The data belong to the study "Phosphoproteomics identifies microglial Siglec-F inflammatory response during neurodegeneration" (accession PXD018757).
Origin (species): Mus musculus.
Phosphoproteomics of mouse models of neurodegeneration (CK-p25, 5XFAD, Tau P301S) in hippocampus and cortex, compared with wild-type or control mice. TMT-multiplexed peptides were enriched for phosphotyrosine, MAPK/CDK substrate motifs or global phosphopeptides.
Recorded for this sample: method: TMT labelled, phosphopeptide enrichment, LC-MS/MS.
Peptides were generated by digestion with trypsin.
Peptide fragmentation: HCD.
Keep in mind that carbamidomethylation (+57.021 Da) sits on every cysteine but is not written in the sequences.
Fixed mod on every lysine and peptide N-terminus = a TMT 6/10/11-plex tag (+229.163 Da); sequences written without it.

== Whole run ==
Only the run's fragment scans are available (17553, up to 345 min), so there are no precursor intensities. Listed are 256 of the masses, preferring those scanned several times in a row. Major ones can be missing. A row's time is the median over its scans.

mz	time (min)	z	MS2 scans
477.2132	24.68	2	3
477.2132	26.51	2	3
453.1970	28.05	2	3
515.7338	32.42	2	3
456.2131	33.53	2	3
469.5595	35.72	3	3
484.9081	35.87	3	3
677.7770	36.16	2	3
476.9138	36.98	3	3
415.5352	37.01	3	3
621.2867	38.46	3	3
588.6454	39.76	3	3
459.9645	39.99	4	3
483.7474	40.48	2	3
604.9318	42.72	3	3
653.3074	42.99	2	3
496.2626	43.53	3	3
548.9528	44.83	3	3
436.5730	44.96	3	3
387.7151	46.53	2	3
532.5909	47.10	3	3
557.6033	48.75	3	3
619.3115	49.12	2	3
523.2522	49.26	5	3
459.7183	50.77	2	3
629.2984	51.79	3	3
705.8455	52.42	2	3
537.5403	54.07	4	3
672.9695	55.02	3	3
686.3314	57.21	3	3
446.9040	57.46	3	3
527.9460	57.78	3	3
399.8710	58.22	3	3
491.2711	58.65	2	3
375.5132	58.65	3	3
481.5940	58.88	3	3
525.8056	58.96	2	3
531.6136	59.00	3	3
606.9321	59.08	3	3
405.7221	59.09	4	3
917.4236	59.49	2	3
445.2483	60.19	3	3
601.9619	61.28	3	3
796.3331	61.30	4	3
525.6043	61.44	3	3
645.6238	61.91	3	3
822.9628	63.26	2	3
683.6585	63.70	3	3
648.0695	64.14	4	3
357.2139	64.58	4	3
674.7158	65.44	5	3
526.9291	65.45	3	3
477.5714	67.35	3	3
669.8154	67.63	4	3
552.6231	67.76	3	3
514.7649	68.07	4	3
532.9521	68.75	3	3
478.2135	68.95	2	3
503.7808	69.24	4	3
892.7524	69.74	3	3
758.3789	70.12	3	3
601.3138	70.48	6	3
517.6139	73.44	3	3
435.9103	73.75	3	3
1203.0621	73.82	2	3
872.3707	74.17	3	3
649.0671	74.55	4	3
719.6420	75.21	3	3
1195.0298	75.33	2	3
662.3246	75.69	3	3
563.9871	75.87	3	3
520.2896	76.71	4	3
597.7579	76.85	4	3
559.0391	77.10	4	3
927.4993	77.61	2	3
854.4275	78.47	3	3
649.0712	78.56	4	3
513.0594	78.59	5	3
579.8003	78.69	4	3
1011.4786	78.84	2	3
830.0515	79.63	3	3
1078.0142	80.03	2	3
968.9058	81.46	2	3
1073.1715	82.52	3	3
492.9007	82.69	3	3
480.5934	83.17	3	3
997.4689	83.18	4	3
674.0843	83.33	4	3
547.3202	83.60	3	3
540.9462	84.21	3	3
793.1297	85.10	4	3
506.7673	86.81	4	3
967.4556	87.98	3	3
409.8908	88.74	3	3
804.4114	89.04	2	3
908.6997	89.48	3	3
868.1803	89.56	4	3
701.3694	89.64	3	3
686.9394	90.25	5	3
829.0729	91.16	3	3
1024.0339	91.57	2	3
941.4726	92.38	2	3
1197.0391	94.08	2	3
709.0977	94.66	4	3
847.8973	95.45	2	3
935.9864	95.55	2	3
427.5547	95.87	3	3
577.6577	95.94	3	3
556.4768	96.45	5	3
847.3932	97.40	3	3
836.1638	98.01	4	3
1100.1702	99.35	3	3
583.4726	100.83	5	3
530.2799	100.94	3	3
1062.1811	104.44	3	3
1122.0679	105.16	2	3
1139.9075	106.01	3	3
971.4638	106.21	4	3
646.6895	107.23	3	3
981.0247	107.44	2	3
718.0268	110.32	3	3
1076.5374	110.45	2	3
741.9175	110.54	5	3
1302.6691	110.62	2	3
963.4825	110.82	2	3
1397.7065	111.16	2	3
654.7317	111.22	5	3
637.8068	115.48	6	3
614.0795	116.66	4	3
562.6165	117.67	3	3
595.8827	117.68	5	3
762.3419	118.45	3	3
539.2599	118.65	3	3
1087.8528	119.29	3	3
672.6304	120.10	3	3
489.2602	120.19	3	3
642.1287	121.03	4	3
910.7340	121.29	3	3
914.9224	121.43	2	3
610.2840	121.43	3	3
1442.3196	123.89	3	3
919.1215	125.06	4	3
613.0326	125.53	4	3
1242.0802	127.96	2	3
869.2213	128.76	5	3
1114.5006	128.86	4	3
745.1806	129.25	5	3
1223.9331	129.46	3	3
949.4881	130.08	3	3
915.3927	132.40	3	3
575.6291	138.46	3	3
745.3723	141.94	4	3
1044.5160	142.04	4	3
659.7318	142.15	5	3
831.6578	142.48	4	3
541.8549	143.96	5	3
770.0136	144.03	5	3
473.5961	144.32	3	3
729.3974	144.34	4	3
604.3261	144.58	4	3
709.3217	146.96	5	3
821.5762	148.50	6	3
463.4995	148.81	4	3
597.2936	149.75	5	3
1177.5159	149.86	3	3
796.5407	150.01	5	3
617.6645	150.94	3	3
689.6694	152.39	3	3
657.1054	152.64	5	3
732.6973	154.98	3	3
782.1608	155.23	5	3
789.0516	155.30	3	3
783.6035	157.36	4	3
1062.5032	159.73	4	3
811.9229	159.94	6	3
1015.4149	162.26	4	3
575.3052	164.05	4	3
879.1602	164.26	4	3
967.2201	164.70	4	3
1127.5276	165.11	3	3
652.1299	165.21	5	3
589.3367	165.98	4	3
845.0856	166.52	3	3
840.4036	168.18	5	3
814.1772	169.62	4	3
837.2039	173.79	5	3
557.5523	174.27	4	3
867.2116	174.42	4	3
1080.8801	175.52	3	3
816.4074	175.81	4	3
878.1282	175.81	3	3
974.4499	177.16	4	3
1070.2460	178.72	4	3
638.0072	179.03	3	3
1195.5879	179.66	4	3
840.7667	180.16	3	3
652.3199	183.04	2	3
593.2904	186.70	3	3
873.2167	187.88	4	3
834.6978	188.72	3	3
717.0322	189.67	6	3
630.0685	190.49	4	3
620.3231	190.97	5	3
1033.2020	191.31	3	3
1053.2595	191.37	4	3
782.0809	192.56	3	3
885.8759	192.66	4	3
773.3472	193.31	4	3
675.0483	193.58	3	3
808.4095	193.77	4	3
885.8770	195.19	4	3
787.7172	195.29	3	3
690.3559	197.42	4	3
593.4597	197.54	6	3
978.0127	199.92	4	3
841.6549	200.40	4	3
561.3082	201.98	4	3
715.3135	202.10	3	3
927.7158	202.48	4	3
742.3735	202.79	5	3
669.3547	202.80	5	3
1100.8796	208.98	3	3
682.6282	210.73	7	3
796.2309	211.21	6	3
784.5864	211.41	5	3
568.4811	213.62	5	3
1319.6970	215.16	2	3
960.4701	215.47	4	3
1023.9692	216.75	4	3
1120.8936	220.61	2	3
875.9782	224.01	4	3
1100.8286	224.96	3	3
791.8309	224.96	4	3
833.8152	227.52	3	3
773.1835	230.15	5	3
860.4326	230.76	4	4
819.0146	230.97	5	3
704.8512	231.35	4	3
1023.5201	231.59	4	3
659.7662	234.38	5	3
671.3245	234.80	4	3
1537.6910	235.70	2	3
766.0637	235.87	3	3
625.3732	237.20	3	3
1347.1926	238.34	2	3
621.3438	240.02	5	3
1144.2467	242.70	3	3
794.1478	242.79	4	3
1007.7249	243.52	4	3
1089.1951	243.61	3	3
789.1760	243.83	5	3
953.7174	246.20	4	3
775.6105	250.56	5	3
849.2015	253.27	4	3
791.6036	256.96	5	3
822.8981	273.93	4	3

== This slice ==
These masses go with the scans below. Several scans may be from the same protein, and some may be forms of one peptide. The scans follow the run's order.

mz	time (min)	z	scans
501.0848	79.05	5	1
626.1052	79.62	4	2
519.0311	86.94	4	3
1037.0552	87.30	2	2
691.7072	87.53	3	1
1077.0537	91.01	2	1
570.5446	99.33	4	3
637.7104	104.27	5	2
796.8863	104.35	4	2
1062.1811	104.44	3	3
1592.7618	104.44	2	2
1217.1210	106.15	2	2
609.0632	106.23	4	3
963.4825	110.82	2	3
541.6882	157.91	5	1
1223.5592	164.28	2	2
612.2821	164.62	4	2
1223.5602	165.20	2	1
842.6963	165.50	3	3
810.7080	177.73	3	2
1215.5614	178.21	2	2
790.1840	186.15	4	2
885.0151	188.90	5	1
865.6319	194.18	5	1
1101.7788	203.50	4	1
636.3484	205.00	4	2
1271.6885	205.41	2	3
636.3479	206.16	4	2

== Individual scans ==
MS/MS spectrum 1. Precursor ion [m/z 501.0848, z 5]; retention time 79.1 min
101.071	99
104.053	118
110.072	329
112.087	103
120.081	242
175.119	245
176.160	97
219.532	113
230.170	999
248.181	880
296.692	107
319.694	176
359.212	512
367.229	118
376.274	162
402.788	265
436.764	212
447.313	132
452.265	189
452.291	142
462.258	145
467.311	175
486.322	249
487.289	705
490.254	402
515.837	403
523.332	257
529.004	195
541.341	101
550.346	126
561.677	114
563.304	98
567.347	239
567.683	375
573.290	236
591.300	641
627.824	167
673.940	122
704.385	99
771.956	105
Candidate sequences:
#1 EMTLDQKS(+79.97)PEKAK (confident)
From: Microtubule-associated protein 1A (Map1a, Q9QYR6)
Fragment ions: imm(Q) 101.071, imm(M) 104.053, tag ion 230.170, b1 359.212, y1 376.274, y3++ 402.788, y2 447.313, a2 462.258, y4++ 467.311, b2 490.254, y5++ 515.837, y6-H3PO4++ 550.346, a3 563.304, b3-H2O 573.290, b3 591.300, b4 704.385

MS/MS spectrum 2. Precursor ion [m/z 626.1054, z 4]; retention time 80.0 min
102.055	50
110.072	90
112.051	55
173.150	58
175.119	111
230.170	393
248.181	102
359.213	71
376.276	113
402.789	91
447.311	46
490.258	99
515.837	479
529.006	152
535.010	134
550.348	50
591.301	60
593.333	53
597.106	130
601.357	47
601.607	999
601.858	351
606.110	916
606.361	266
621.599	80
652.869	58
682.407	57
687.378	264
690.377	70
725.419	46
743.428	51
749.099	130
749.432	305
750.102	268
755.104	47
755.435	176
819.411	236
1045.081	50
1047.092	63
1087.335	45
Same neutral mass as scan 1, in a different charge state. Recurring here: that scan's b1, b2, b3, y1, y2, y3++ and y5++.
Candidate sequences:
#1 EMTLDQKS(+79.97)PEKAK (confident)
From: Microtubule-associated protein 1A (Map1a, Q9QYR6)
Fragment ions: imm(E) 102.055, tag ion 230.170, b1 359.213, y1 376.276, y3++ 402.789, y2 447.311, b2 490.258, y5++ 515.837, y6-H3PO4++ 550.348, b3 591.301, precursor-H3PO4++++ 601.607, precursor-H3PO4++++ M+1 601.858, precursor-H2O++++ 621.599, b7++ 652.869, b8-H3PO4++ 687.378, b5 819.411

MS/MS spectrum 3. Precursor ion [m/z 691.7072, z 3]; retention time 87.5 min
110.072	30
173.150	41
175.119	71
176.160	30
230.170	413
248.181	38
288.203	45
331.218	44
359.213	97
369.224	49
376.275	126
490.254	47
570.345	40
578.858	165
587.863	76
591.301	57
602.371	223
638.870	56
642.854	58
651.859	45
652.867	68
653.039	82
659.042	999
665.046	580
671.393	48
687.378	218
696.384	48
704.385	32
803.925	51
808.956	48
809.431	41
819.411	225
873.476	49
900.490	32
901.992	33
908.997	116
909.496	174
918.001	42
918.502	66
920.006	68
Compared with scan 1, the neutral mass is about 428.29 Da lighter. The peaks in common include scan 1's b1, b2, b3, b4 and y1.
Candidate sequences:
#1 EMTLDQKS(+79.97)PEK (confident)
From: Microtubule-associated protein 1A (Map1a, Q9QYR6)
Fragment ions: tag ion 230.170, a1 331.218, b1 359.213, y1 376.275, b2 490.254, y6-H3PO4++ 578.858, b3 591.301, y3 602.371, b7++ 652.867, precursor-H3PO4+++ 659.042, y4-H3PO4 671.393, b8-H3PO4++ 687.378, b4 704.385, y10-H3PO4++ 808.956, b5 819.411

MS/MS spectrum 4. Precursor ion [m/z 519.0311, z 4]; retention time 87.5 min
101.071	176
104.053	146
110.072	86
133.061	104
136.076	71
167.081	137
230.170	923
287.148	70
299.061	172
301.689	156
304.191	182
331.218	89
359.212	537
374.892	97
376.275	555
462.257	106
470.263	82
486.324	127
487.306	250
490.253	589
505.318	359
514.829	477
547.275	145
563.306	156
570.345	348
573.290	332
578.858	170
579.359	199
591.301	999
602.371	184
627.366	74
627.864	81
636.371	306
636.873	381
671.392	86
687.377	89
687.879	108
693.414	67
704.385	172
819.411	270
The same neutral mass as scan 3, at another charge and at about the same time. Recurring here: scan 3's b1, b2, b3, b4, b5, y1 and y3.
Candidate sequences:
#1 EMTLDQKS(+79.97)PEK (confident)
From: Microtubule-associated protein 1A (Map1a, Q9QYR6)
Fragment ions: imm(Q) 101.071, imm(M) 104.053, tag ion 230.170, y3++ 301.689, a1 331.218, b1 359.212, y1 376.275, a2 462.257, int QK 486.324, y2-H2O 487.306, b2 490.253, y2 505.318, y5-H3PO4++ 514.829, a3 563.306, b3-H2O 573.290, y6-H3PO4++ 578.858, y6-H3PO4++ M+1 579.359, b3 591.301, y3 602.371, y7-H3PO4++ 636.371, y7-H3PO4++ M+1 636.873, y4-H3PO4 671.392, b8-H3PO4++ 687.377, b8-H3PO4++ M+1 687.879, b4 704.385, b5 819.411

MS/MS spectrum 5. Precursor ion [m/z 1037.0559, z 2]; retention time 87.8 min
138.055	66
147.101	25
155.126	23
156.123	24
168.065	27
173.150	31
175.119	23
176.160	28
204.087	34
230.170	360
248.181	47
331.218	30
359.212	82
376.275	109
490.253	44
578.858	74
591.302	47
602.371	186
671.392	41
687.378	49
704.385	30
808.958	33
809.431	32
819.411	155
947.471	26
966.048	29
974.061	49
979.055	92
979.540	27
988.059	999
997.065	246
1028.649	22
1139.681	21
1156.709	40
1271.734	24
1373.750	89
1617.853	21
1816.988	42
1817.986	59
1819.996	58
Same neutral mass as scan 4, at another charge and at about the same time. Shared peaks include that scan's b1, b2, b3, b4, b5, y1 and y3.
Candidate sequences:
#1 EMTLDQKS(+79.97)PEK (confident)
From: Microtubule-associated protein 1A (Map1a, Q9QYR6)
Fragment ions: tag ion 230.170, a1 331.218, b1 359.212, y1 376.275, b2 490.253, y6-H3PO4++ 578.858, b3 591.302, y3 602.371, y4-H3PO4 671.392, b8-H3PO4++ 687.378, b4 704.385, y10-H3PO4++ 808.958, b5 819.411, b6 947.471, precursor-H3PO4++ 988.059, y5-H3PO4 1028.649, y6-H3PO4 1156.709, y7-H3PO4 1271.734, b8-H3PO4 1373.750

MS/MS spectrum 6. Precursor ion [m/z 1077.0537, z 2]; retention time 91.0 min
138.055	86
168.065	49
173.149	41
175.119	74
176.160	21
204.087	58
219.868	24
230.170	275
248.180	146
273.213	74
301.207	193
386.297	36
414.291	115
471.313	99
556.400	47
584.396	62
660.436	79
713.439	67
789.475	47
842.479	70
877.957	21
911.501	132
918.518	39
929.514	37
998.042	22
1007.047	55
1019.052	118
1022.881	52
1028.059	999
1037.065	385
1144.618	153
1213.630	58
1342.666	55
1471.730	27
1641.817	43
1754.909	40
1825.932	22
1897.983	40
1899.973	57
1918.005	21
Candidate sequences:
#1 ALGLEES(+79.97)PEEEGKAR (confident)
From: Microtubule-associated protein 1A (Map1a, Q9QYR6)
Fragment ions: y1 175.119, tag ion 230.170, a1 273.213, b1 301.207, a2 386.297, b2 414.291, b3 471.313, a4 556.400, b4 584.396, y4 660.436, b5 713.439, y5 789.475, b6 842.479, y14-H3PO4++ 877.957, b7-H3PO4 911.501, y6 918.518, precursor-H3PO4++ 1028.059, y8 1144.618, y9-H3PO4 1213.630, y11-H3PO4 1471.730, y13-H3PO4 1641.817, y14-H3PO4 1754.909

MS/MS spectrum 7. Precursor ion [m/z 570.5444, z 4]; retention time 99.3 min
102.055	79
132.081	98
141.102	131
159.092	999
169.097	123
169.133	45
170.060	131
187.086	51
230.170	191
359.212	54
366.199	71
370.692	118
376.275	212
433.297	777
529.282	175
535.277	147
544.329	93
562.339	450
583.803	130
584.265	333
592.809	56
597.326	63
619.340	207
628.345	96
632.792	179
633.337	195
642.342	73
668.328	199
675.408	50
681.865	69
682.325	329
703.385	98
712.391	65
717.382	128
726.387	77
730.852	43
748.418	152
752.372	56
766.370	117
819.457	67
Candidate sequences:
#1 ETS(+79.97)PTRGEPVPAWEGK (likely)
#2 ET(+79.97)SPTRGEPVPAWEGK (unlikely)
#3 ETSPT(+79.97)RGEPVPAWEGK (unlikely)
The site of the modification is ambiguous.
From: Microtubule-associated protein 1A (Map1a, Q9QYR6)
Fragment ions for the leading candidate: imm(E) 102.055, int PA-CO 141.102, imm(W) 159.092, int PA 169.097, tag ion 230.170, b1 359.212, y4-NH3++ 366.199, y1 376.275, y2 433.297, b3-H3PO4 529.282, b8-H3PO4++ 535.277, y3-H2O 544.329, y3 562.339, b9-H3PO4++ 583.803, b8++ 584.265, b9++ 632.792, b10-H3PO4++ 633.337, b11-H3PO4++ 681.865, b10++ 682.325, b12-H3PO4++ 717.382, b11++ 730.852, y4 748.418, b12++ 766.370, y5 819.457

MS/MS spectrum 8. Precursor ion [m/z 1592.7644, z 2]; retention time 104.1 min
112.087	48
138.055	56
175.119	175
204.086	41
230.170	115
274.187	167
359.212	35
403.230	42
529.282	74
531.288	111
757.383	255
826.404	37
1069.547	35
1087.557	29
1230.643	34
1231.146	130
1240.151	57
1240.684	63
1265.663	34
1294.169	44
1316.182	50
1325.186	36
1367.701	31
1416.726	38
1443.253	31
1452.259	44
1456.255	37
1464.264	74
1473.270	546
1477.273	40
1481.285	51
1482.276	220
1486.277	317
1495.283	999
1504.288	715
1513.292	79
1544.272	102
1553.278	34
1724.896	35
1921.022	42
Candidate sequences:
#1 ETS(+79.97)PTRGEPVPAWEGKS(+79.97)PEQEVR (probable)
#2 ET(+79.97)SPTRGEPVPAWEGKS(+79.97)PEQEVR (unlikely)
The site of the modification is ambiguous.
From: Microtubule-associated protein 1A (Map1a, Q9QYR6)
Fragment ions for the leading candidate: imm(R-NH3) 112.087, y1 175.119, tag ion 230.170, y2 274.187, b1 359.212, y3 403.230, b3-H3PO4 529.282, y4 531.288, y6 757.383, y7-H3PO4 826.404, b8-H3PO4 1069.547, y20-H3PO4++ 1230.643, y9-H3PO4 1240.684, b10-H3PO4 1265.663

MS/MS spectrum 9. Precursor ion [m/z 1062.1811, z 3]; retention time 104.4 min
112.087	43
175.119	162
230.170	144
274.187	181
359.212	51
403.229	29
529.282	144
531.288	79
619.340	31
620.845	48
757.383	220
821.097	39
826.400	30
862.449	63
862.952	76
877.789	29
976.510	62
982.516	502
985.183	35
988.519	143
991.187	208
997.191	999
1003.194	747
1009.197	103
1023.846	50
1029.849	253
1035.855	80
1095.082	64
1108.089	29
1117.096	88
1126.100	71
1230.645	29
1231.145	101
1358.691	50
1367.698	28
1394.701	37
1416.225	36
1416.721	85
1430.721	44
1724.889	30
The same neutral mass as scan 8, at another charge and at about the same time. Shared peaks include that scan's b1, y1, y2, y3, y4 and y6.
Candidate sequences:
#1 ETS(+79.97)PTRGEPVPAWEGKS(+79.97)PEQEVR (likely)
#2 ET(+79.97)SPTRGEPVPAWEGKS(+79.97)PEQEVR (unlikely)
The site of the modification is ambiguous.
From: Microtubule-associated protein 1A (Map1a, Q9QYR6)
Fragment ions for the leading candidate: imm(R-NH3) 112.087, y1 175.119, tag ion 230.170, y2 274.187, b1 359.212, y3 403.229, b3-H3PO4 529.282, y4 531.288, y9-H3PO4++ 620.845, y6 757.383, y7-H3PO4 826.400, y13-H3PO4++ 862.449, y13-H3PO4++ M+1 862.952, y20-H3PO4++ 1230.645

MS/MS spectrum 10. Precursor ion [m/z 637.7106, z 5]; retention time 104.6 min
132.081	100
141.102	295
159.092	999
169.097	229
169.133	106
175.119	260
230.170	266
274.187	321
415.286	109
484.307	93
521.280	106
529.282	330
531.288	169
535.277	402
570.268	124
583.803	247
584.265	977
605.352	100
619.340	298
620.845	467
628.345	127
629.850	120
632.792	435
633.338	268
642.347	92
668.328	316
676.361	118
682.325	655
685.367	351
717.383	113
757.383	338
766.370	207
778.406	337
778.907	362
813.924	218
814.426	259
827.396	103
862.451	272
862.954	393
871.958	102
Same neutral mass as scan 8, at another charge and at about the same time. Shared peaks include scan 8's y1, y2, y4 and y6.
Candidate sequences:
#1 ETS(+79.97)PTRGEPVPAWEGKS(+79.97)PEQEVR (likely)
#2 ET(+79.97)SPTRGEPVPAWEGKS(+79.97)PEQEVR (unlikely)
The site of the modification is ambiguous.
From: Microtubule-associated protein 1A (Map1a, Q9QYR6)
Fragment ions for the leading candidate: int PA-CO 141.102, imm(W) 159.092, int PA 169.097, y1 175.119, tag ion 230.170, y2 274.187, int GK 415.286, b3-H3PO4 529.282, y4 531.288, b8-H3PO4++ 535.277, b9-H3PO4++ 583.803, b8++ 584.265, y9-H3PO4++ 620.845, b9++ 632.792, b10-H3PO4++ 633.338, b10++ 682.325, y10-H3PO4++ 685.367, b12-H3PO4++ 717.383, y6 757.383, b12++ 766.370, y11-H3PO4++ 778.406, y11-H3PO4++ M+1 778.907, y12-H3PO4++ 813.924, y12-H3PO4++ M+1 814.426, y11++ 827.396, y13-H3PO4++ 862.451, y13-H3PO4++ M+1 862.954

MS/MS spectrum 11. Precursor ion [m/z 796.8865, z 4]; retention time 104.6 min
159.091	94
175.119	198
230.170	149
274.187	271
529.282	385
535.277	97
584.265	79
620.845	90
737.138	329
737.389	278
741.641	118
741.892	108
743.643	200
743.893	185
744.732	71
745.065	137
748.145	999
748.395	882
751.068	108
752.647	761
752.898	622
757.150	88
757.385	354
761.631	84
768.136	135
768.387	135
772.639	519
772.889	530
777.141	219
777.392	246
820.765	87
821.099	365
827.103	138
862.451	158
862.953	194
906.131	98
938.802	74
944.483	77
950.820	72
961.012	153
Same neutral mass as scan 8, in a different charge state. Recurring here: scan 8's y1, y2 and y6.
Candidate sequences:
#1 ETS(+79.97)PTRGEPVPAWEGKS(+79.97)PEQEVR (likely)
#2 ET(+79.97)SPTRGEPVPAWEGKS(+79.97)PEQEVR (unlikely)
The site of the modification is ambiguous.
From: Microtubule-associated protein 1A (Map1a, Q9QYR6)
Fragment ions for the leading candidate: imm(W) 159.091, y1 175.119, tag ion 230.170, y2 274.187, b3-H3PO4 529.282, b8-H3PO4++ 535.277, b8++ 584.265, y9-H3PO4++ 620.845, y6 757.385, y13-H3PO4++ 862.451, y13-H3PO4++ M+1 862.953

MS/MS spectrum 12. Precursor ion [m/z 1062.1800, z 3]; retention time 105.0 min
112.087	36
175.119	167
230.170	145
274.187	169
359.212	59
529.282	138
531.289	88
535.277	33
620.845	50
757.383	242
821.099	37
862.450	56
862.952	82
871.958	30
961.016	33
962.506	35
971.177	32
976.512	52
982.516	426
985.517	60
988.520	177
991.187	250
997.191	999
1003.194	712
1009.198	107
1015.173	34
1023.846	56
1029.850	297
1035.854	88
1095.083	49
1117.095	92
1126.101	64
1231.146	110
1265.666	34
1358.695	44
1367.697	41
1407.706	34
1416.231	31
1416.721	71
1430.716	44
The same neutral mass as scan 8, at another charge. Recurring here: that scan's b1, y1, y2, y4 and y6.
Candidate sequences:
#1 ETS(+79.97)PTRGEPVPAWEGKS(+79.97)PEQEVR (likely)
#2 ET(+79.97)SPTRGEPVPAWEGKS(+79.97)PEQEVR (unlikely)
#3 ETSPT(+79.97)RGEPVPAWEGKS(+79.97)PEQEVR (unlikely)
The site of the modification is ambiguous.
From: Microtubule-associated protein 1A (Map1a, Q9QYR6)
Fragment ions for the leading candidate: imm(R-NH3) 112.087, y1 175.119, tag ion 230.170, y2 274.187, b1 359.212, b3-H3PO4 529.282, y4 531.289, b8-H3PO4++ 535.277, y9-H3PO4++ 620.845, y6 757.383, y13-H3PO4++ 862.450, y13-H3PO4++ M+1 862.952, b10-H3PO4 1265.666

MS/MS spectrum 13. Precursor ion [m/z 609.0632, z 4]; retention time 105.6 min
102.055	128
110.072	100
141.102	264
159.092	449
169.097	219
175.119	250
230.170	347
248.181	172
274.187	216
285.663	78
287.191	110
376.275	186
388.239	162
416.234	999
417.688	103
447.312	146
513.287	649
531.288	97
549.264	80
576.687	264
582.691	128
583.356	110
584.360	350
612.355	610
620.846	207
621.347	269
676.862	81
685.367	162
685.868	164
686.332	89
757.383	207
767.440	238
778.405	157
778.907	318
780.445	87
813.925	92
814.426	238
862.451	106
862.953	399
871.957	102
Compared with scan 8, this peptide measures about 751.29 Da lighter. Shared peaks include scan 8's y1, y2, y4 and y6.
Candidate sequences:
#1 GEPVPAWEGKS(+79.97)PEQEVR (confident)
From: Microtubule-associated protein 1A (Map1a, Q9QYR6)
Fragment ions: imm(E) 102.055, int PA-CO 141.102, imm(W) 159.092, int PA 169.097, y1 175.119, tag ion 230.170, y2 274.187, b1 287.191, a2 388.239, b2 416.234, b3 513.287, y4 531.288, a4 584.360, b4 612.355, y9-H3PO4++ 620.846, y9-H3PO4++ M+1 621.347, y10-H3PO4++ 685.367, y10-H3PO4++ M+1 685.868, y6 757.383, y11-H3PO4++ 778.405, b6 780.445, y12-H3PO4++ 813.925, y13-H3PO4++ 862.451

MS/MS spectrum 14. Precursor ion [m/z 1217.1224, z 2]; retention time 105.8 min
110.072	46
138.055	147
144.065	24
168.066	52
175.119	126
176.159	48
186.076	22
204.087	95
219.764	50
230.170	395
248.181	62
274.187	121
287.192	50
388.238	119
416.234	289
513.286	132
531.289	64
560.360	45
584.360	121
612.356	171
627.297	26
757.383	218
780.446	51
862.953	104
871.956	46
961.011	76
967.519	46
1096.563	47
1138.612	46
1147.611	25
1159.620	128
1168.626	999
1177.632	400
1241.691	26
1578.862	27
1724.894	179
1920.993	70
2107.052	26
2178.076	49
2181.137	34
Same neutral mass as scan 13, in a different charge state and at about the same time. Recurring here: that scan's b2, b3, b4, b6, y1, y2, y4 and y6.
Candidate sequences:
#1 GEPVPAWEGKS(+79.97)PEQEVR (confident)
From: Microtubule-associated protein 1A (Map1a, Q9QYR6)
Fragment ions: y1 175.119, tag ion 230.170, y2 274.187, b1 287.192, a2 388.238, b2 416.234, b3 513.286, y4 531.289, a4 584.360, b4 612.356, y6 757.383, b6 780.446, b11-H3PO4 1578.862

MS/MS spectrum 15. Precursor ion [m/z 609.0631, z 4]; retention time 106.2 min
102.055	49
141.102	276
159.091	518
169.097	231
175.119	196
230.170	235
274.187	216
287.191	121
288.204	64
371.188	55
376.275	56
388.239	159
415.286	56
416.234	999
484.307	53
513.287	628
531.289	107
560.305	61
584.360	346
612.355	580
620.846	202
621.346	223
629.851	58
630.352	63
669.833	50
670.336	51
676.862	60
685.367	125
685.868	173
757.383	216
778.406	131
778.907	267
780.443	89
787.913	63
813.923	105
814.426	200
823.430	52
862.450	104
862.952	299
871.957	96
Same precursor as scan 13. Recurring here: scan 13's b2, b3, b4, b6, y1, y2, y4 and y6.
Candidate sequences:
#1 GEPVPAWEGKS(+79.97)PEQEVR (confident)
From: Microtubule-associated protein 1A (Map1a, Q9QYR6)
Fragment ions: imm(E) 102.055, int PA-CO 141.102, imm(W) 159.091, int PA 169.097, y1 175.119, tag ion 230.170, y2 274.187, b1 287.191, a2 388.239, int GK 415.286, b2 416.234, b3 513.287, y4 531.289, a4 584.360, b4 612.355, y9-H3PO4++ 620.846, y9-H3PO4++ M+1 621.346, y9++ 669.833, y9++ M+1 670.336, y10-H3PO4++ 685.367, y10-H3PO4++ M+1 685.868, y6 757.383, y11-H3PO4++ 778.406, b6 780.443, y12-H3PO4++ 813.923, y12-H3PO4++ M+1 814.426, y13-H3PO4++ 862.450

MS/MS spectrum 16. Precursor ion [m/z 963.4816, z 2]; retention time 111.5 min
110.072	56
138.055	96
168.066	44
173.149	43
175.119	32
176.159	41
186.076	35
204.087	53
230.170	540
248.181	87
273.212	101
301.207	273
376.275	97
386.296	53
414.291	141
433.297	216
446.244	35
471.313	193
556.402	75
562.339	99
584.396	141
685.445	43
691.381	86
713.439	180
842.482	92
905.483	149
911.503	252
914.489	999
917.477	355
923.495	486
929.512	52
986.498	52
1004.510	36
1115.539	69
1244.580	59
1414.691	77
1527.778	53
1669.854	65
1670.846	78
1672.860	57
Relative to scan 6, this peptide measures about 227.14 Da lighter. The peaks in common include scan 6's b1, b2, b3, b4, b5 and b6. Shifted by that mass: that scan's y4 to 433.297 (y2 here), y5 to 562.339 (y3 here), y6 to 691.381 (y4 here), y8 to 917.477 (y6 here).
Candidate sequences:
#1 ALGLEES(+79.97)PEEEGK (confident)
From: Microtubule-associated protein 1A (Map1a, Q9QYR6)
Fragment ions: tag ion 230.170, a1 273.212, b1 301.207, y1 376.275, a2 386.296, b2 414.291, y2 433.297, b3 471.313, a4 556.402, y3 562.339, b4 584.396, a5 685.445, y4 691.381, b5 713.439, b6 842.482, b7-H3PO4 911.503, precursor-H3PO4++ 914.489, y6 917.477, y7-H3PO4 986.498, y8-H3PO4 1115.539, y9-H3PO4 1244.580, y11-H3PO4 1414.691, y12-H3PO4 1527.778

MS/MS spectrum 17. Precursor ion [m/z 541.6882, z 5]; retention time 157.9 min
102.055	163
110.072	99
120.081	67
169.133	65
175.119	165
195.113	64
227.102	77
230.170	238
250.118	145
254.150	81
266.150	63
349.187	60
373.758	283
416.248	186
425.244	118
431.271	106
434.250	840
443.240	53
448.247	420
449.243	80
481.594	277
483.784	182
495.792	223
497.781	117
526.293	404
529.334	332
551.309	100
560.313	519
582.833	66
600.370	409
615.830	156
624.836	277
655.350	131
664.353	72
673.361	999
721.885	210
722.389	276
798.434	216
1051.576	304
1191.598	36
Candidate sequences:
#1 WLAES(+79.97)PVGLPPEEEDKLTR (confident)
From: Microtubule-associated protein 1A (Map1a, Q9QYR6)
Fragment ions: imm(E) 102.055, y1 175.119, int PP 195.113, int PE 227.102, tag ion 230.170, int PVG 254.150, y4++ 373.758, b1 416.248, y5++ 431.271, y9+++ 449.243, y10+++ 481.594, y6++ 495.792, b2 529.334, y7-H2O++ 551.309, y7++ 560.313, b3 600.370, y8-H2O++ 615.830, y8++ 624.836, y9-H2O++ 664.353, y9++ 673.361, y10++ 721.885, y10++ M+1 722.389, b5-H3PO4 798.434, b8-H3PO4 1051.576

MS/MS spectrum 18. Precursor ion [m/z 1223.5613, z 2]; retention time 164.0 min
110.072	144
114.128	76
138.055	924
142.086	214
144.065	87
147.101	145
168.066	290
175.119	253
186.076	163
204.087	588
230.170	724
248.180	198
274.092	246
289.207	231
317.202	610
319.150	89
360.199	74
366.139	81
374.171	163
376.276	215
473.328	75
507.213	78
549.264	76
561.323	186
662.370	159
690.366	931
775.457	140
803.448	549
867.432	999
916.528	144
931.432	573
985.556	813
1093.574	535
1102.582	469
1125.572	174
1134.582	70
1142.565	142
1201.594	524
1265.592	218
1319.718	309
Candidate sequences:
#1 SPFEIIS(+79.97)PPAS(+79.97)PPEM(+15.99)TGQR (confident)
From: Microtubule-associated protein 1A (Map1a, Q9QYR6)
Fragment ions: y1 175.119, tag ion 230.170, a1 289.207, b1 317.202, y3 360.199, int PFE 374.171, b3 561.323, a4 662.370, b4 690.366, a5 775.457, b5 803.448, y8-CH4SO 867.432, b6 916.528, y8 931.432, b7-H3PO4 985.556, y12-H3PO4 1265.592

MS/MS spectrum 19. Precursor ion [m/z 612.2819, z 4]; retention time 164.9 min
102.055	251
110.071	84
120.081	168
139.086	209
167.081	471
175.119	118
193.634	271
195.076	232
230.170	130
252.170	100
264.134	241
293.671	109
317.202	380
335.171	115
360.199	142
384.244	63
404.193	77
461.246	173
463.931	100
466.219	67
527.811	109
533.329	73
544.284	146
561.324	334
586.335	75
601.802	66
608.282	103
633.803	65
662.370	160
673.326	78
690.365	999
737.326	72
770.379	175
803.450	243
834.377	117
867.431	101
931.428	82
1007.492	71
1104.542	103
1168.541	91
The same neutral mass as scan 18, at another charge. Recurring here: scan 18's b1, b3, b4, b5, y1, y3 and y8.
Candidate sequences:
#1 SPFEIIS(+79.97)PPAS(+79.97)PPEM(+15.99)TGQR (confident)
From: Microtubule-associated protein 1A (Map1a, Q9QYR6)
Fragment ions: imm(E) 102.055, imm(F) 120.081, y1 175.119, tag ion 230.170, b1 317.202, y3 360.199, y4 461.246, y8++ 466.219, a3 533.329, y5-CH4SO 544.284, b3 561.324, y5 608.282, a4 662.370, y6-CH4SO 673.326, b4 690.365, y6 737.326, y7-CH4SO 770.379, b5 803.450, y7 834.377, y8-CH4SO 867.431, y8 931.428, y11-H3PO4 1168.541

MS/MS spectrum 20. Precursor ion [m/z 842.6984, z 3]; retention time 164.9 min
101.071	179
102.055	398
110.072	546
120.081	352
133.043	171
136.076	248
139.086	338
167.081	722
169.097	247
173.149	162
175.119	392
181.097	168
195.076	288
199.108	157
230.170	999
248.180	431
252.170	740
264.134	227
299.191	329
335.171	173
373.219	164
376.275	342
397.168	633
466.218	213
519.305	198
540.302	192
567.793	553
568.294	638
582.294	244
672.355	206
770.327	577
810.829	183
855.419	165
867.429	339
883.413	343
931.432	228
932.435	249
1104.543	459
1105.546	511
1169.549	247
Relative to scan 18, the neutral mass is about 79.97 Da heavier. The peaks in common include that scan's y1 and y8. Shifted by that mass: that scan's b1 to 397.168, b4 to 770.327, b5 to 883.413.
Candidate sequences:
#1 S(+79.97)PFEIIS(+79.97)PPAS(+79.97)PPEM(+15.99)TGQR (likely)
From: Microtubule-associated protein 1A (Map1a, Q9QYR6), if the peptide is right
Fragment ions: imm(Q) 101.071, imm(E) 102.055, imm(F) 120.081, y1 175.119, tag ion 230.170, b1 397.168, y8++ 466.218, b4-H3PO4 672.355, b4 770.327, a5 855.419, y8-CH4SO 867.429, b5 883.413, y8 931.432, y8 M+1 932.435

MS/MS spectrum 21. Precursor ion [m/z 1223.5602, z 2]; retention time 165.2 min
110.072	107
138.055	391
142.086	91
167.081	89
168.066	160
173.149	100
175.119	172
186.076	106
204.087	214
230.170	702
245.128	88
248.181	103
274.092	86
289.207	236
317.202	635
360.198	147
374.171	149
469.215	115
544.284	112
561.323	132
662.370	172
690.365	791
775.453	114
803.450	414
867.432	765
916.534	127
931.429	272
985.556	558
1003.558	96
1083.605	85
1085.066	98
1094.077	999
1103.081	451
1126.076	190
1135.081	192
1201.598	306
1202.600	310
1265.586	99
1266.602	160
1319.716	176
Same precursor as scan 18. Shared peaks include scan 18's b1, b3, b4, b5, b6, y1, y3 and y8.
Candidate sequences:
#1 SPFEIIS(+79.97)PPAS(+79.97)PPEM(+15.99)TGQR (confident)
From: Microtubule-associated protein 1A (Map1a, Q9QYR6)
Fragment ions: y1 175.119, tag ion 230.170, a1 289.207, b1 317.202, y3 360.198, int PFE 374.171, y5-CH4SO 544.284, b3 561.323, a4 662.370, b4 690.365, a5 775.453, b5 803.450, y8-CH4SO 867.432, b6 916.534, y8 931.429, b7-H3PO4 985.556, y12-H3PO4 1265.586

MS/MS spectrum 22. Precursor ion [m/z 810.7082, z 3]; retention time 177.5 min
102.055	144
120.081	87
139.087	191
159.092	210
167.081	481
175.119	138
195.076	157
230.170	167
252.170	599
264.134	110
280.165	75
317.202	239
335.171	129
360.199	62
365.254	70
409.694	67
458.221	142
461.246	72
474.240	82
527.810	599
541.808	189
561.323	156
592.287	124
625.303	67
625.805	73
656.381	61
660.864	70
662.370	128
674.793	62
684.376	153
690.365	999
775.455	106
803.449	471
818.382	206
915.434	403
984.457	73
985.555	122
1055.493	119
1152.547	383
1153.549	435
Relative to scan 19, this peptide measures about 16.00 Da lighter. Recurring here: scan 19's b1, b3, b4, b5, y1, y3 and y4. Shifted by that mass, divided by the ion's charge: that scan's y5 to 592.287, y7 to 818.382, y8 to 915.434, y8++ to 458.221.
Candidate sequences:
#1 SPFEIIS(+79.97)PPAS(+79.97)PPEMTGQR (confident)
From: Microtubule-associated protein 1A (Map1a, Q9QYR6)
Fragment ions: imm(E) 102.055, imm(F) 120.081, y1 175.119, tag ion 230.170, b1 317.202, y3 360.199, y7++ 409.694, y8++ 458.221, y4 461.246, b3 561.323, y5 592.287, y12-H3PO4++ 625.303, y12-H3PO4++ M+1 625.805, a4 662.370, b4 690.365, a5 775.455, b5 803.449, y7 818.382, y8 915.434, y9-H3PO4 984.457, b7-H3PO4 985.555, y10-H3PO4 1055.493, y11-H3PO4 1152.547, y11-H3PO4 M+1 1153.549

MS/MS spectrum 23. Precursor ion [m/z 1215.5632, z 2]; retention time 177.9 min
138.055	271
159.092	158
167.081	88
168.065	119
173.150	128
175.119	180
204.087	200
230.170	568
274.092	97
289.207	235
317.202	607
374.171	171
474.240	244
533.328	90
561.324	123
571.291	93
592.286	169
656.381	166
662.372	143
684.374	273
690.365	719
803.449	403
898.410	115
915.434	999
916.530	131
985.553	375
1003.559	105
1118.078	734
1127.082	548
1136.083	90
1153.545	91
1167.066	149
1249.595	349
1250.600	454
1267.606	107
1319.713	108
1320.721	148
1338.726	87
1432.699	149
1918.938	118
The same neutral mass as scan 22, in a different charge state and at about the same time. Shared peaks include scan 22's b1, b3, b4, b5, y1, y5 and y8.
Candidate sequences:
#1 SPFEIIS(+79.97)PPAS(+79.97)PPEMTGQR (confident)
From: Microtubule-associated protein 1A (Map1a, Q9QYR6)
Fragment ions: y1 175.119, tag ion 230.170, a1 289.207, b1 317.202, int PFE 374.171, a3 533.328, b3 561.324, y5 592.286, a4 662.372, b4 690.365, b5 803.449, y8-NH3 898.410, y8 915.434, b6 916.530, b7-H3PO4 985.553, y12-H3PO4 1249.595, y12-H3PO4 M+1 1250.600

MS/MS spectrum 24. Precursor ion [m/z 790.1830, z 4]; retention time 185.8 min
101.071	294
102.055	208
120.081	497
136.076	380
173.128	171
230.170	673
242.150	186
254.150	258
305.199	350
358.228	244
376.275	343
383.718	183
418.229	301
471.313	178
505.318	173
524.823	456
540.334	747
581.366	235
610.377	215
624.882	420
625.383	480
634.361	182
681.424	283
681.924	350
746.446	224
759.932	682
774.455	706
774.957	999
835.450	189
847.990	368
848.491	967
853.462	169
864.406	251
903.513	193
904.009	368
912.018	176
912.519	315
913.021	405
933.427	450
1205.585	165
Candidate sequences:
#1 QLS(+79.97)PESLGTLQFGELSLGKEEK (confident)
From: Microtubule-associated protein 1A (Map1a, Q9QYR6)
Fragment ions: imm(Q) 101.071, imm(E) 102.055, imm(F) 120.081, tag ion 230.170, int LQ 242.150, b1 358.228, y1 376.275, b2 471.313, y2 505.318, y5++ 524.823, b3-H3PO4 540.334, y6++ 581.366, y7++ 624.882, y7++ M+1 625.383, y3 634.361, y8++ 681.424, y8++ M+1 681.924, y10++ 774.455, y10++ M+1 774.957, y11++ 847.990, b6-H3PO4 853.462, b5 864.406, y12-NH3++ 903.513, y12-NH3++ M+1 904.009, y12++ 912.018, y12++ M+1 912.519, y12++ M+2 913.021, b6-H2O 933.427

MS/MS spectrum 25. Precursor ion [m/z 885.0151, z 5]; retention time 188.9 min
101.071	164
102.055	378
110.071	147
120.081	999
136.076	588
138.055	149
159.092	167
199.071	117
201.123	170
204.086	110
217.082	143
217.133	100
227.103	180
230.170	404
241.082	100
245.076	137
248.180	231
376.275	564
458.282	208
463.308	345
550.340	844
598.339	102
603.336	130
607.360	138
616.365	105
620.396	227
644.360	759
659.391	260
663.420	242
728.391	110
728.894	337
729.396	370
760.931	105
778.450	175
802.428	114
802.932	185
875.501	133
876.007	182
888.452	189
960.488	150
Candidate sequences:
#1 DLWPM(+15.99)VS(+79.97)PEDTQSLSFSEES(+79.97)PSKETSLDISSK picked at isotope +1 (unlikely)
#2 DLWPM(+15.99)VS(+79.97)PEDTQSLS(+79.97)FSEESPSKETSLDISSK picked at isotope +1 (unlikely)
#3 DLWPM(+15.99)VS(+79.97)PEDTQS(+79.97)LSFSEESPSKETSLDISSK picked at isotope +1 (unlikely)
#4 DLWPM(+15.99)VS(+79.97)PEDTQSLSFS(+79.97)EESPSKETSLDISSK picked at isotope +1 (unlikely)
The site of the modification is ambiguous.
From: Microtubule-associated protein 1A (Map1a, Q9QYR6), if the peptide is right
Fragment ions for the leading candidate: imm(Q) 101.071, imm(E) 102.055, imm(F) 120.081, imm(W) 159.092, int DT-H2O 199.071, int SL 201.123, int DT 217.082, int PE 227.103, tag ion 230.170, int ED 245.076, y1 376.275, b2 458.282, y2 463.308, y3 550.340, a3 616.365, b3 644.360, y4 663.420, y5 778.450, y12++ 875.501, y12++ M+1 876.007, b5 888.452

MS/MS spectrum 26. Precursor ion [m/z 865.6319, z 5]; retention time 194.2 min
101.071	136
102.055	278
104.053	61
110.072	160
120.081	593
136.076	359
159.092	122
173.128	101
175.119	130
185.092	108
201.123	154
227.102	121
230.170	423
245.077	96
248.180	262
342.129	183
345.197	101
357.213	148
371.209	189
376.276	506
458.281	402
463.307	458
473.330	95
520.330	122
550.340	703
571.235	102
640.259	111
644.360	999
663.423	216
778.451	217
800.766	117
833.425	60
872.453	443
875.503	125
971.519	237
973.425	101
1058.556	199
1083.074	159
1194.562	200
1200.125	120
Candidate sequences:
#1 DLWPMVSPEDTQSLSFSEES(+79.97)PSKETSLDISSK (possible)
#2 DLWPMVSPEDTQSLS(+79.97)FSEESPSKETSLDISSK (unlikely)
#3 DLWPMVSPEDTQS(+79.97)LSFSEESPSKETSLDISSK (unlikely)
#4 DLWPMVSPEDTQSLSFS(+79.97)EESPSKETSLDISSK (unlikely)
The site of the modification is ambiguous.
From: Microtubule-associated protein 1A (Map1a, Q9QYR6), if the peptide is right
Fragment ions for the leading candidate: imm(Q) 101.071, imm(E) 102.055, imm(M) 104.053, imm(F) 120.081, imm(W) 159.092, int SL-CO 173.128, int SP 185.092, int SL 201.123, int PE 227.102, tag ion 230.170, int ED 245.077, int PED 342.129, b1 345.197, y1 376.276, b2 458.281, y2 463.307, y3 550.340, int PEDTQ 571.235, b3 644.360, y4 663.423, y5 778.451, b5 872.453, y12++ 875.503, b6 971.519, b7 1058.556

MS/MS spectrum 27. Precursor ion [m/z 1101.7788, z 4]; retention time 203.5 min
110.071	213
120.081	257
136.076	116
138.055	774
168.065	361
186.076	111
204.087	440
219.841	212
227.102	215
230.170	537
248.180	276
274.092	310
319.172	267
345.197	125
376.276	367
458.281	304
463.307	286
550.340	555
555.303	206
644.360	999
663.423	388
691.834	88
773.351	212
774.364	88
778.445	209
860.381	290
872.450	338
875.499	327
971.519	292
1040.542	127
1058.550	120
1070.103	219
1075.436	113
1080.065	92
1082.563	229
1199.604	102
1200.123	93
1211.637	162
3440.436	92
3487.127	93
Candidate sequences:
#1 DLWPMVSPEDTQS(+79.97)LSFSEES(+79.97)PSKETSLDISSK (unlikely)
#2 DLWPMVSPEDT(+79.97)QSLSFSEES(+79.97)PSKETSLDISSK (unlikely)
#3 DLWPMVSPEDTQSLS(+79.97)FSEES(+79.97)PSKETSLDISSK (unlikely)
#4 DLWPMVS(+79.97)PEDTQSLSFSEES(+79.97)PSKETSLDISSK (unlikely)
The site of the modification is ambiguous.
From: Microtubule-associated protein 1A (Map1a, Q9QYR6), if the peptide is right
Fragment ions for the leading candidate: imm(F) 120.081, int PE 227.102, tag ion 230.170, b1 345.197, y1 376.276, b2 458.281, y2 463.307, y3 550.340, b3 644.360, y4 663.423, y5 778.445, b5 872.450, y12++ 875.499, b6 971.519, b7-H2O 1040.542, b7 1058.550, y16-H3PO4++ 1082.563

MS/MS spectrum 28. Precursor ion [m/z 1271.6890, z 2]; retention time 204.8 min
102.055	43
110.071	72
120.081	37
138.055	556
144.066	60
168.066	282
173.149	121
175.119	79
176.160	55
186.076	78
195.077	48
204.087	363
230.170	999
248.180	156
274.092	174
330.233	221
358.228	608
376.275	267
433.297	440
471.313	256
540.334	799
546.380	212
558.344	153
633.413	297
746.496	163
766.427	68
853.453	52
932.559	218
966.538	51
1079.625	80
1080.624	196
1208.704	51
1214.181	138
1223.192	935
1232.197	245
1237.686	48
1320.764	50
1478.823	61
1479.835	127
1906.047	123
Relative to scan 24, the neutral mass is about 615.34 Da lighter. Shared peaks include scan 24's b1, b2 and y1.
Candidate sequences:
#1 QLS(+79.97)PESLGTLQFGELSLGK (likely)
#2 QLSPES(+79.97)LGTLQFGELSLGK (unlikely)
The site of the modification is ambiguous.
From: Microtubule-associated protein 1A (Map1a, Q9QYR6)
Fragment ions for the leading candidate: imm(E) 102.055, imm(F) 120.081, tag ion 230.170, a1 330.233, b1 358.228, y1 376.275, y2 433.297, b2 471.313, b3-H3PO4 540.334, y3 546.380, y4 633.413, y5 746.496, b5-H3PO4 766.427, b6-H3PO4 853.453, y7 932.559, b7-H3PO4 966.538, y8 1079.625, b10-H3PO4 1237.686, y10 1320.764

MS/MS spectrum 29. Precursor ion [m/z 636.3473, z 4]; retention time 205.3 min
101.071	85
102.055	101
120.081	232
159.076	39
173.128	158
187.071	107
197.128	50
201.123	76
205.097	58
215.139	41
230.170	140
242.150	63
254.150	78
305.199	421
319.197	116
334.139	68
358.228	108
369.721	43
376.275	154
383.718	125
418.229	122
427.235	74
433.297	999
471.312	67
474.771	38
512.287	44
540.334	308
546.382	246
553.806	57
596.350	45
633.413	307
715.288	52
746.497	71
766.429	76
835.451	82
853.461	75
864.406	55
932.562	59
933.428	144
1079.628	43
Against scan 24, the neutral mass is about 615.34 Da lighter. The peaks in common include that scan's b1, b2, b5 and y1.
Candidate sequences:
#1 QLS(+79.97)PESLGTLQFGELSLGK (confident)
From: Microtubule-associated protein 1A (Map1a, Q9QYR6)
Fragment ions: imm(Q) 101.071, imm(E) 102.055, imm(F) 120.081, int GT 159.076, int SL-CO 173.128, int GE 187.071, int TL-H2O 197.128, int SL 201.123, int FG 205.097, int TL 215.139, tag ion 230.170, int LQ 242.150, int FGE 334.139, b1 358.228, y1 376.275, y2 433.297, b2 471.312, b3-H3PO4 540.334, y3 546.382, y4 633.413, y5 746.497, b5-H3PO4 766.429, b6-H3PO4 853.461, b5 864.406, y7 932.562, b6-H2O 933.428, y8 1079.628

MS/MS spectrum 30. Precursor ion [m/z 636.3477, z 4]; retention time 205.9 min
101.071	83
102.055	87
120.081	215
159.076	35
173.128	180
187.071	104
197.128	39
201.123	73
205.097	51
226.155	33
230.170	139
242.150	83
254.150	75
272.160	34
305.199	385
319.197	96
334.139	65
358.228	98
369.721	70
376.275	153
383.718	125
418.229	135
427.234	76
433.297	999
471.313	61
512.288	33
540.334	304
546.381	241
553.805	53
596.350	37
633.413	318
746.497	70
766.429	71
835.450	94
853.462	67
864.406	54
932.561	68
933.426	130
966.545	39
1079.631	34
The same precursor as scan 29. Recurring here: that scan's b5, y1, y2, y3, y4, y5, y7 and y8.
Candidate sequences:
#1 QLS(+79.97)PESLGTLQFGELSLGK (confident)
From: Microtubule-associated protein 1A (Map1a, Q9QYR6)
Fragment ions: imm(Q) 101.071, imm(E) 102.055, imm(F) 120.081, int GT 159.076, int SL-CO 173.128, int GE 187.071, int SL 201.123, int FG 205.097, tag ion 230.170, int LQ 242.150, int LGT-H2O 254.150, int LGT 272.160, int FGE 334.139, b1 358.228, y1 376.275, y2 433.297, b2 471.313, b3-H3PO4 540.334, y3 546.381, y4 633.413, y5 746.497, b5-H3PO4 766.429, b6-H3PO4 853.462, b5 864.406, y7 932.561, b6-H2O 933.426, b7-H3PO4 966.545, y8 1079.631

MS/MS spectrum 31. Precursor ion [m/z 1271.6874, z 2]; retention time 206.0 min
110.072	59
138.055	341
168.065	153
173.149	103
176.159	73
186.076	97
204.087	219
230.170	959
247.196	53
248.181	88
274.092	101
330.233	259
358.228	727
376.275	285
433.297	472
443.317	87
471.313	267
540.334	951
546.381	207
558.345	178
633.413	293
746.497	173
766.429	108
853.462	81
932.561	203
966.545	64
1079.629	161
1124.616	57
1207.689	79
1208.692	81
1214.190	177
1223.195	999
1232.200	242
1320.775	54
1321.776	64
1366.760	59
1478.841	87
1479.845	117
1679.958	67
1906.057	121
Same neutral mass as scan 29, in a different charge state. Shared peaks include scan 29's b2, y1, y2, y3, y4, y5, y7 and y8.
Candidate sequences:
#1 QLS(+79.97)PESLGTLQFGELSLGK (likely)
#2 QLSPES(+79.97)LGTLQFGELSLGK (unlikely)
The site of the modification is ambiguous.
From: Microtubule-associated protein 1A (Map1a, Q9QYR6)
Fragment ions for the leading candidate: tag ion 230.170, a1 330.233, b1 358.228, y1 376.275, y2 433.297, a2 443.317, b2 471.313, b3-H3PO4 540.334, y3 546.381, y4 633.413, y5 746.497, b5-H3PO4 766.429, b6-H3PO4 853.462, y7 932.561, b7-H3PO4 966.545, y8 1079.629, b9-H3PO4 1124.616, y9 1207.689, y9 M+1 1208.692, y10 1320.775, y10 M+1 1321.776, y12 1478.841, y12 M+1 1479.845

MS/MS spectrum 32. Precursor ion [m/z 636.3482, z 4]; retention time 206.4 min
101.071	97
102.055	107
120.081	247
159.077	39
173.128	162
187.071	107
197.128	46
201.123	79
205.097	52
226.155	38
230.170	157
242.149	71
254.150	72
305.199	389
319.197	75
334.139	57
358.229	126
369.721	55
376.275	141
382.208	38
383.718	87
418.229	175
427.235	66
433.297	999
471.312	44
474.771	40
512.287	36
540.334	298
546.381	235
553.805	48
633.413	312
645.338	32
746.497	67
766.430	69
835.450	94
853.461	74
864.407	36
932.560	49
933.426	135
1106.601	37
Same precursor as scan 30. The peaks in common include that scan's b2, b5, y1, y2, y3, y4, y5 and y7.
Candidate sequences:
#1 QLS(+79.97)PESLGTLQFGELSLGK (confident)
From: Microtubule-associated protein 1A (Map1a, Q9QYR6)
Fragment ions: imm(Q) 101.071, imm(E) 102.055, imm(F) 120.081, int GT 159.077, int SL-CO 173.128, int GE 187.071, int SL 201.123, int FG 205.097, tag ion 230.170, int LQ 242.149, int FGE 334.139, b1 358.229, y1 376.275, y2 433.297, b2 471.312, b3-H3PO4 540.334, y3 546.381, y4 633.413, y5 746.497, b5-H3PO4 766.430, b6-H3PO4 853.461, b5 864.407, y7 932.560, b6-H2O 933.426

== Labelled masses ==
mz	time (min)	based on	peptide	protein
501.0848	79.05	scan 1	EMTLDQKS(+79.97)PEKAK	Map1a
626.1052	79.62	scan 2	EMTLDQKS(+79.97)PEKAK	Map1a
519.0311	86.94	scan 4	EMTLDQKS(+79.97)PEK	Map1a
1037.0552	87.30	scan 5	EMTLDQKS(+79.97)PEK	Map1a
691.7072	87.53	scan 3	EMTLDQKS(+79.97)PEK	Map1a
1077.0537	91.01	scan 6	ALGLEES(+79.97)PEEEGKAR	Map1a
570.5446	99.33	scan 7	ETS(+79.97)PTRGEPVPAWEGK (site uncertain)	Map1a
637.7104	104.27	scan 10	ETS(+79.97)PTRGEPVPAWEGKS(+79.97)PEQEVR (site uncertain)	Map1a
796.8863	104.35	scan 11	ETS(+79.97)PTRGEPVPAWEGKS(+79.97)PEQEVR (site uncertain)	Map1a
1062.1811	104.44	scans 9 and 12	ETS(+79.97)PTRGEPVPAWEGKS(+79.97)PEQEVR (site uncertain)	Map1a
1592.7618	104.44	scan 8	ETS(+79.97)PTRGEPVPAWEGKS(+79.97)PEQEVR (site uncertain)	Map1a
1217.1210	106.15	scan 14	GEPVPAWEGKS(+79.97)PEQEVR	Map1a
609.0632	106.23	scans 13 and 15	GEPVPAWEGKS(+79.97)PEQEVR	Map1a
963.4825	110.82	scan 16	ALGLEES(+79.97)PEEEGK	Map1a
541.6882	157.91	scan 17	WLAES(+79.97)PVGLPPEEEDKLTR	Map1a
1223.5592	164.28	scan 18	SPFEIIS(+79.97)PPAS(+79.97)PPEM(+15.99)TGQR	Map1a
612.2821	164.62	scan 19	SPFEIIS(+79.97)PPAS(+79.97)PPEM(+15.99)TGQR	Map1a
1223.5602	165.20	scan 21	SPFEIIS(+79.97)PPAS(+79.97)PPEM(+15.99)TGQR	Map1a
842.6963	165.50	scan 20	S(+79.97)PFEIIS(+79.97)PPAS(+79.97)PPEM(+15.99)TGQR (uncertain)	Map1a, if the peptide is right
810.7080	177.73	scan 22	SPFEIIS(+79.97)PPAS(+79.97)PPEMTGQR	Map1a
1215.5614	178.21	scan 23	SPFEIIS(+79.97)PPAS(+79.97)PPEMTGQR	Map1a
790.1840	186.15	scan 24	QLS(+79.97)PESLGTLQFGELSLGKEEK	Map1a
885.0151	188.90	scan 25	DLWPM(+15.99)VS(+79.97)PEDTQSLSFSEES(+79.97)PSKETSLDISSK picked at isotope +1 (only a guess)	Map1a, if the peptide is right
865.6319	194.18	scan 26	DLWPMVSPEDTQSLSFSEES(+79.97)PSKETSLDISSK (only a guess)	Map1a, if the peptide is right
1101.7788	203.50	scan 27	DLWPMVSPEDTQS(+79.97)LSFSEES(+79.97)PSKETSLDISSK (only a guess)	Map1a, if the peptide is right
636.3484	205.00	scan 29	QLS(+79.97)PESLGTLQFGELSLGK	Map1a
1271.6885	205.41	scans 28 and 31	QLS(+79.97)PESLGTLQFGELSLGK (site uncertain)	Map1a
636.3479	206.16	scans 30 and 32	QLS(+79.97)PESLGTLQFGELSLGK	Map1a

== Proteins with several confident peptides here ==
- Scans 1, 2, 3, 4, 5, 6, 7, 8, 9, 10, 11, 12, 13, 14, 15, 16, 17, 18, 19, 21, 22, 23, 24, 28, 29, 30, 31 and 32: 11 peptides of Microtubule-associated protein 1A (Map1a, Q9QYR6). These scans cover residues 1203-1224, 1573-1585, 1600-1614, 1632-1654 and 1743-1780 of its 2776 residues. Scans 20, 25, 26 and 27 may belong here too.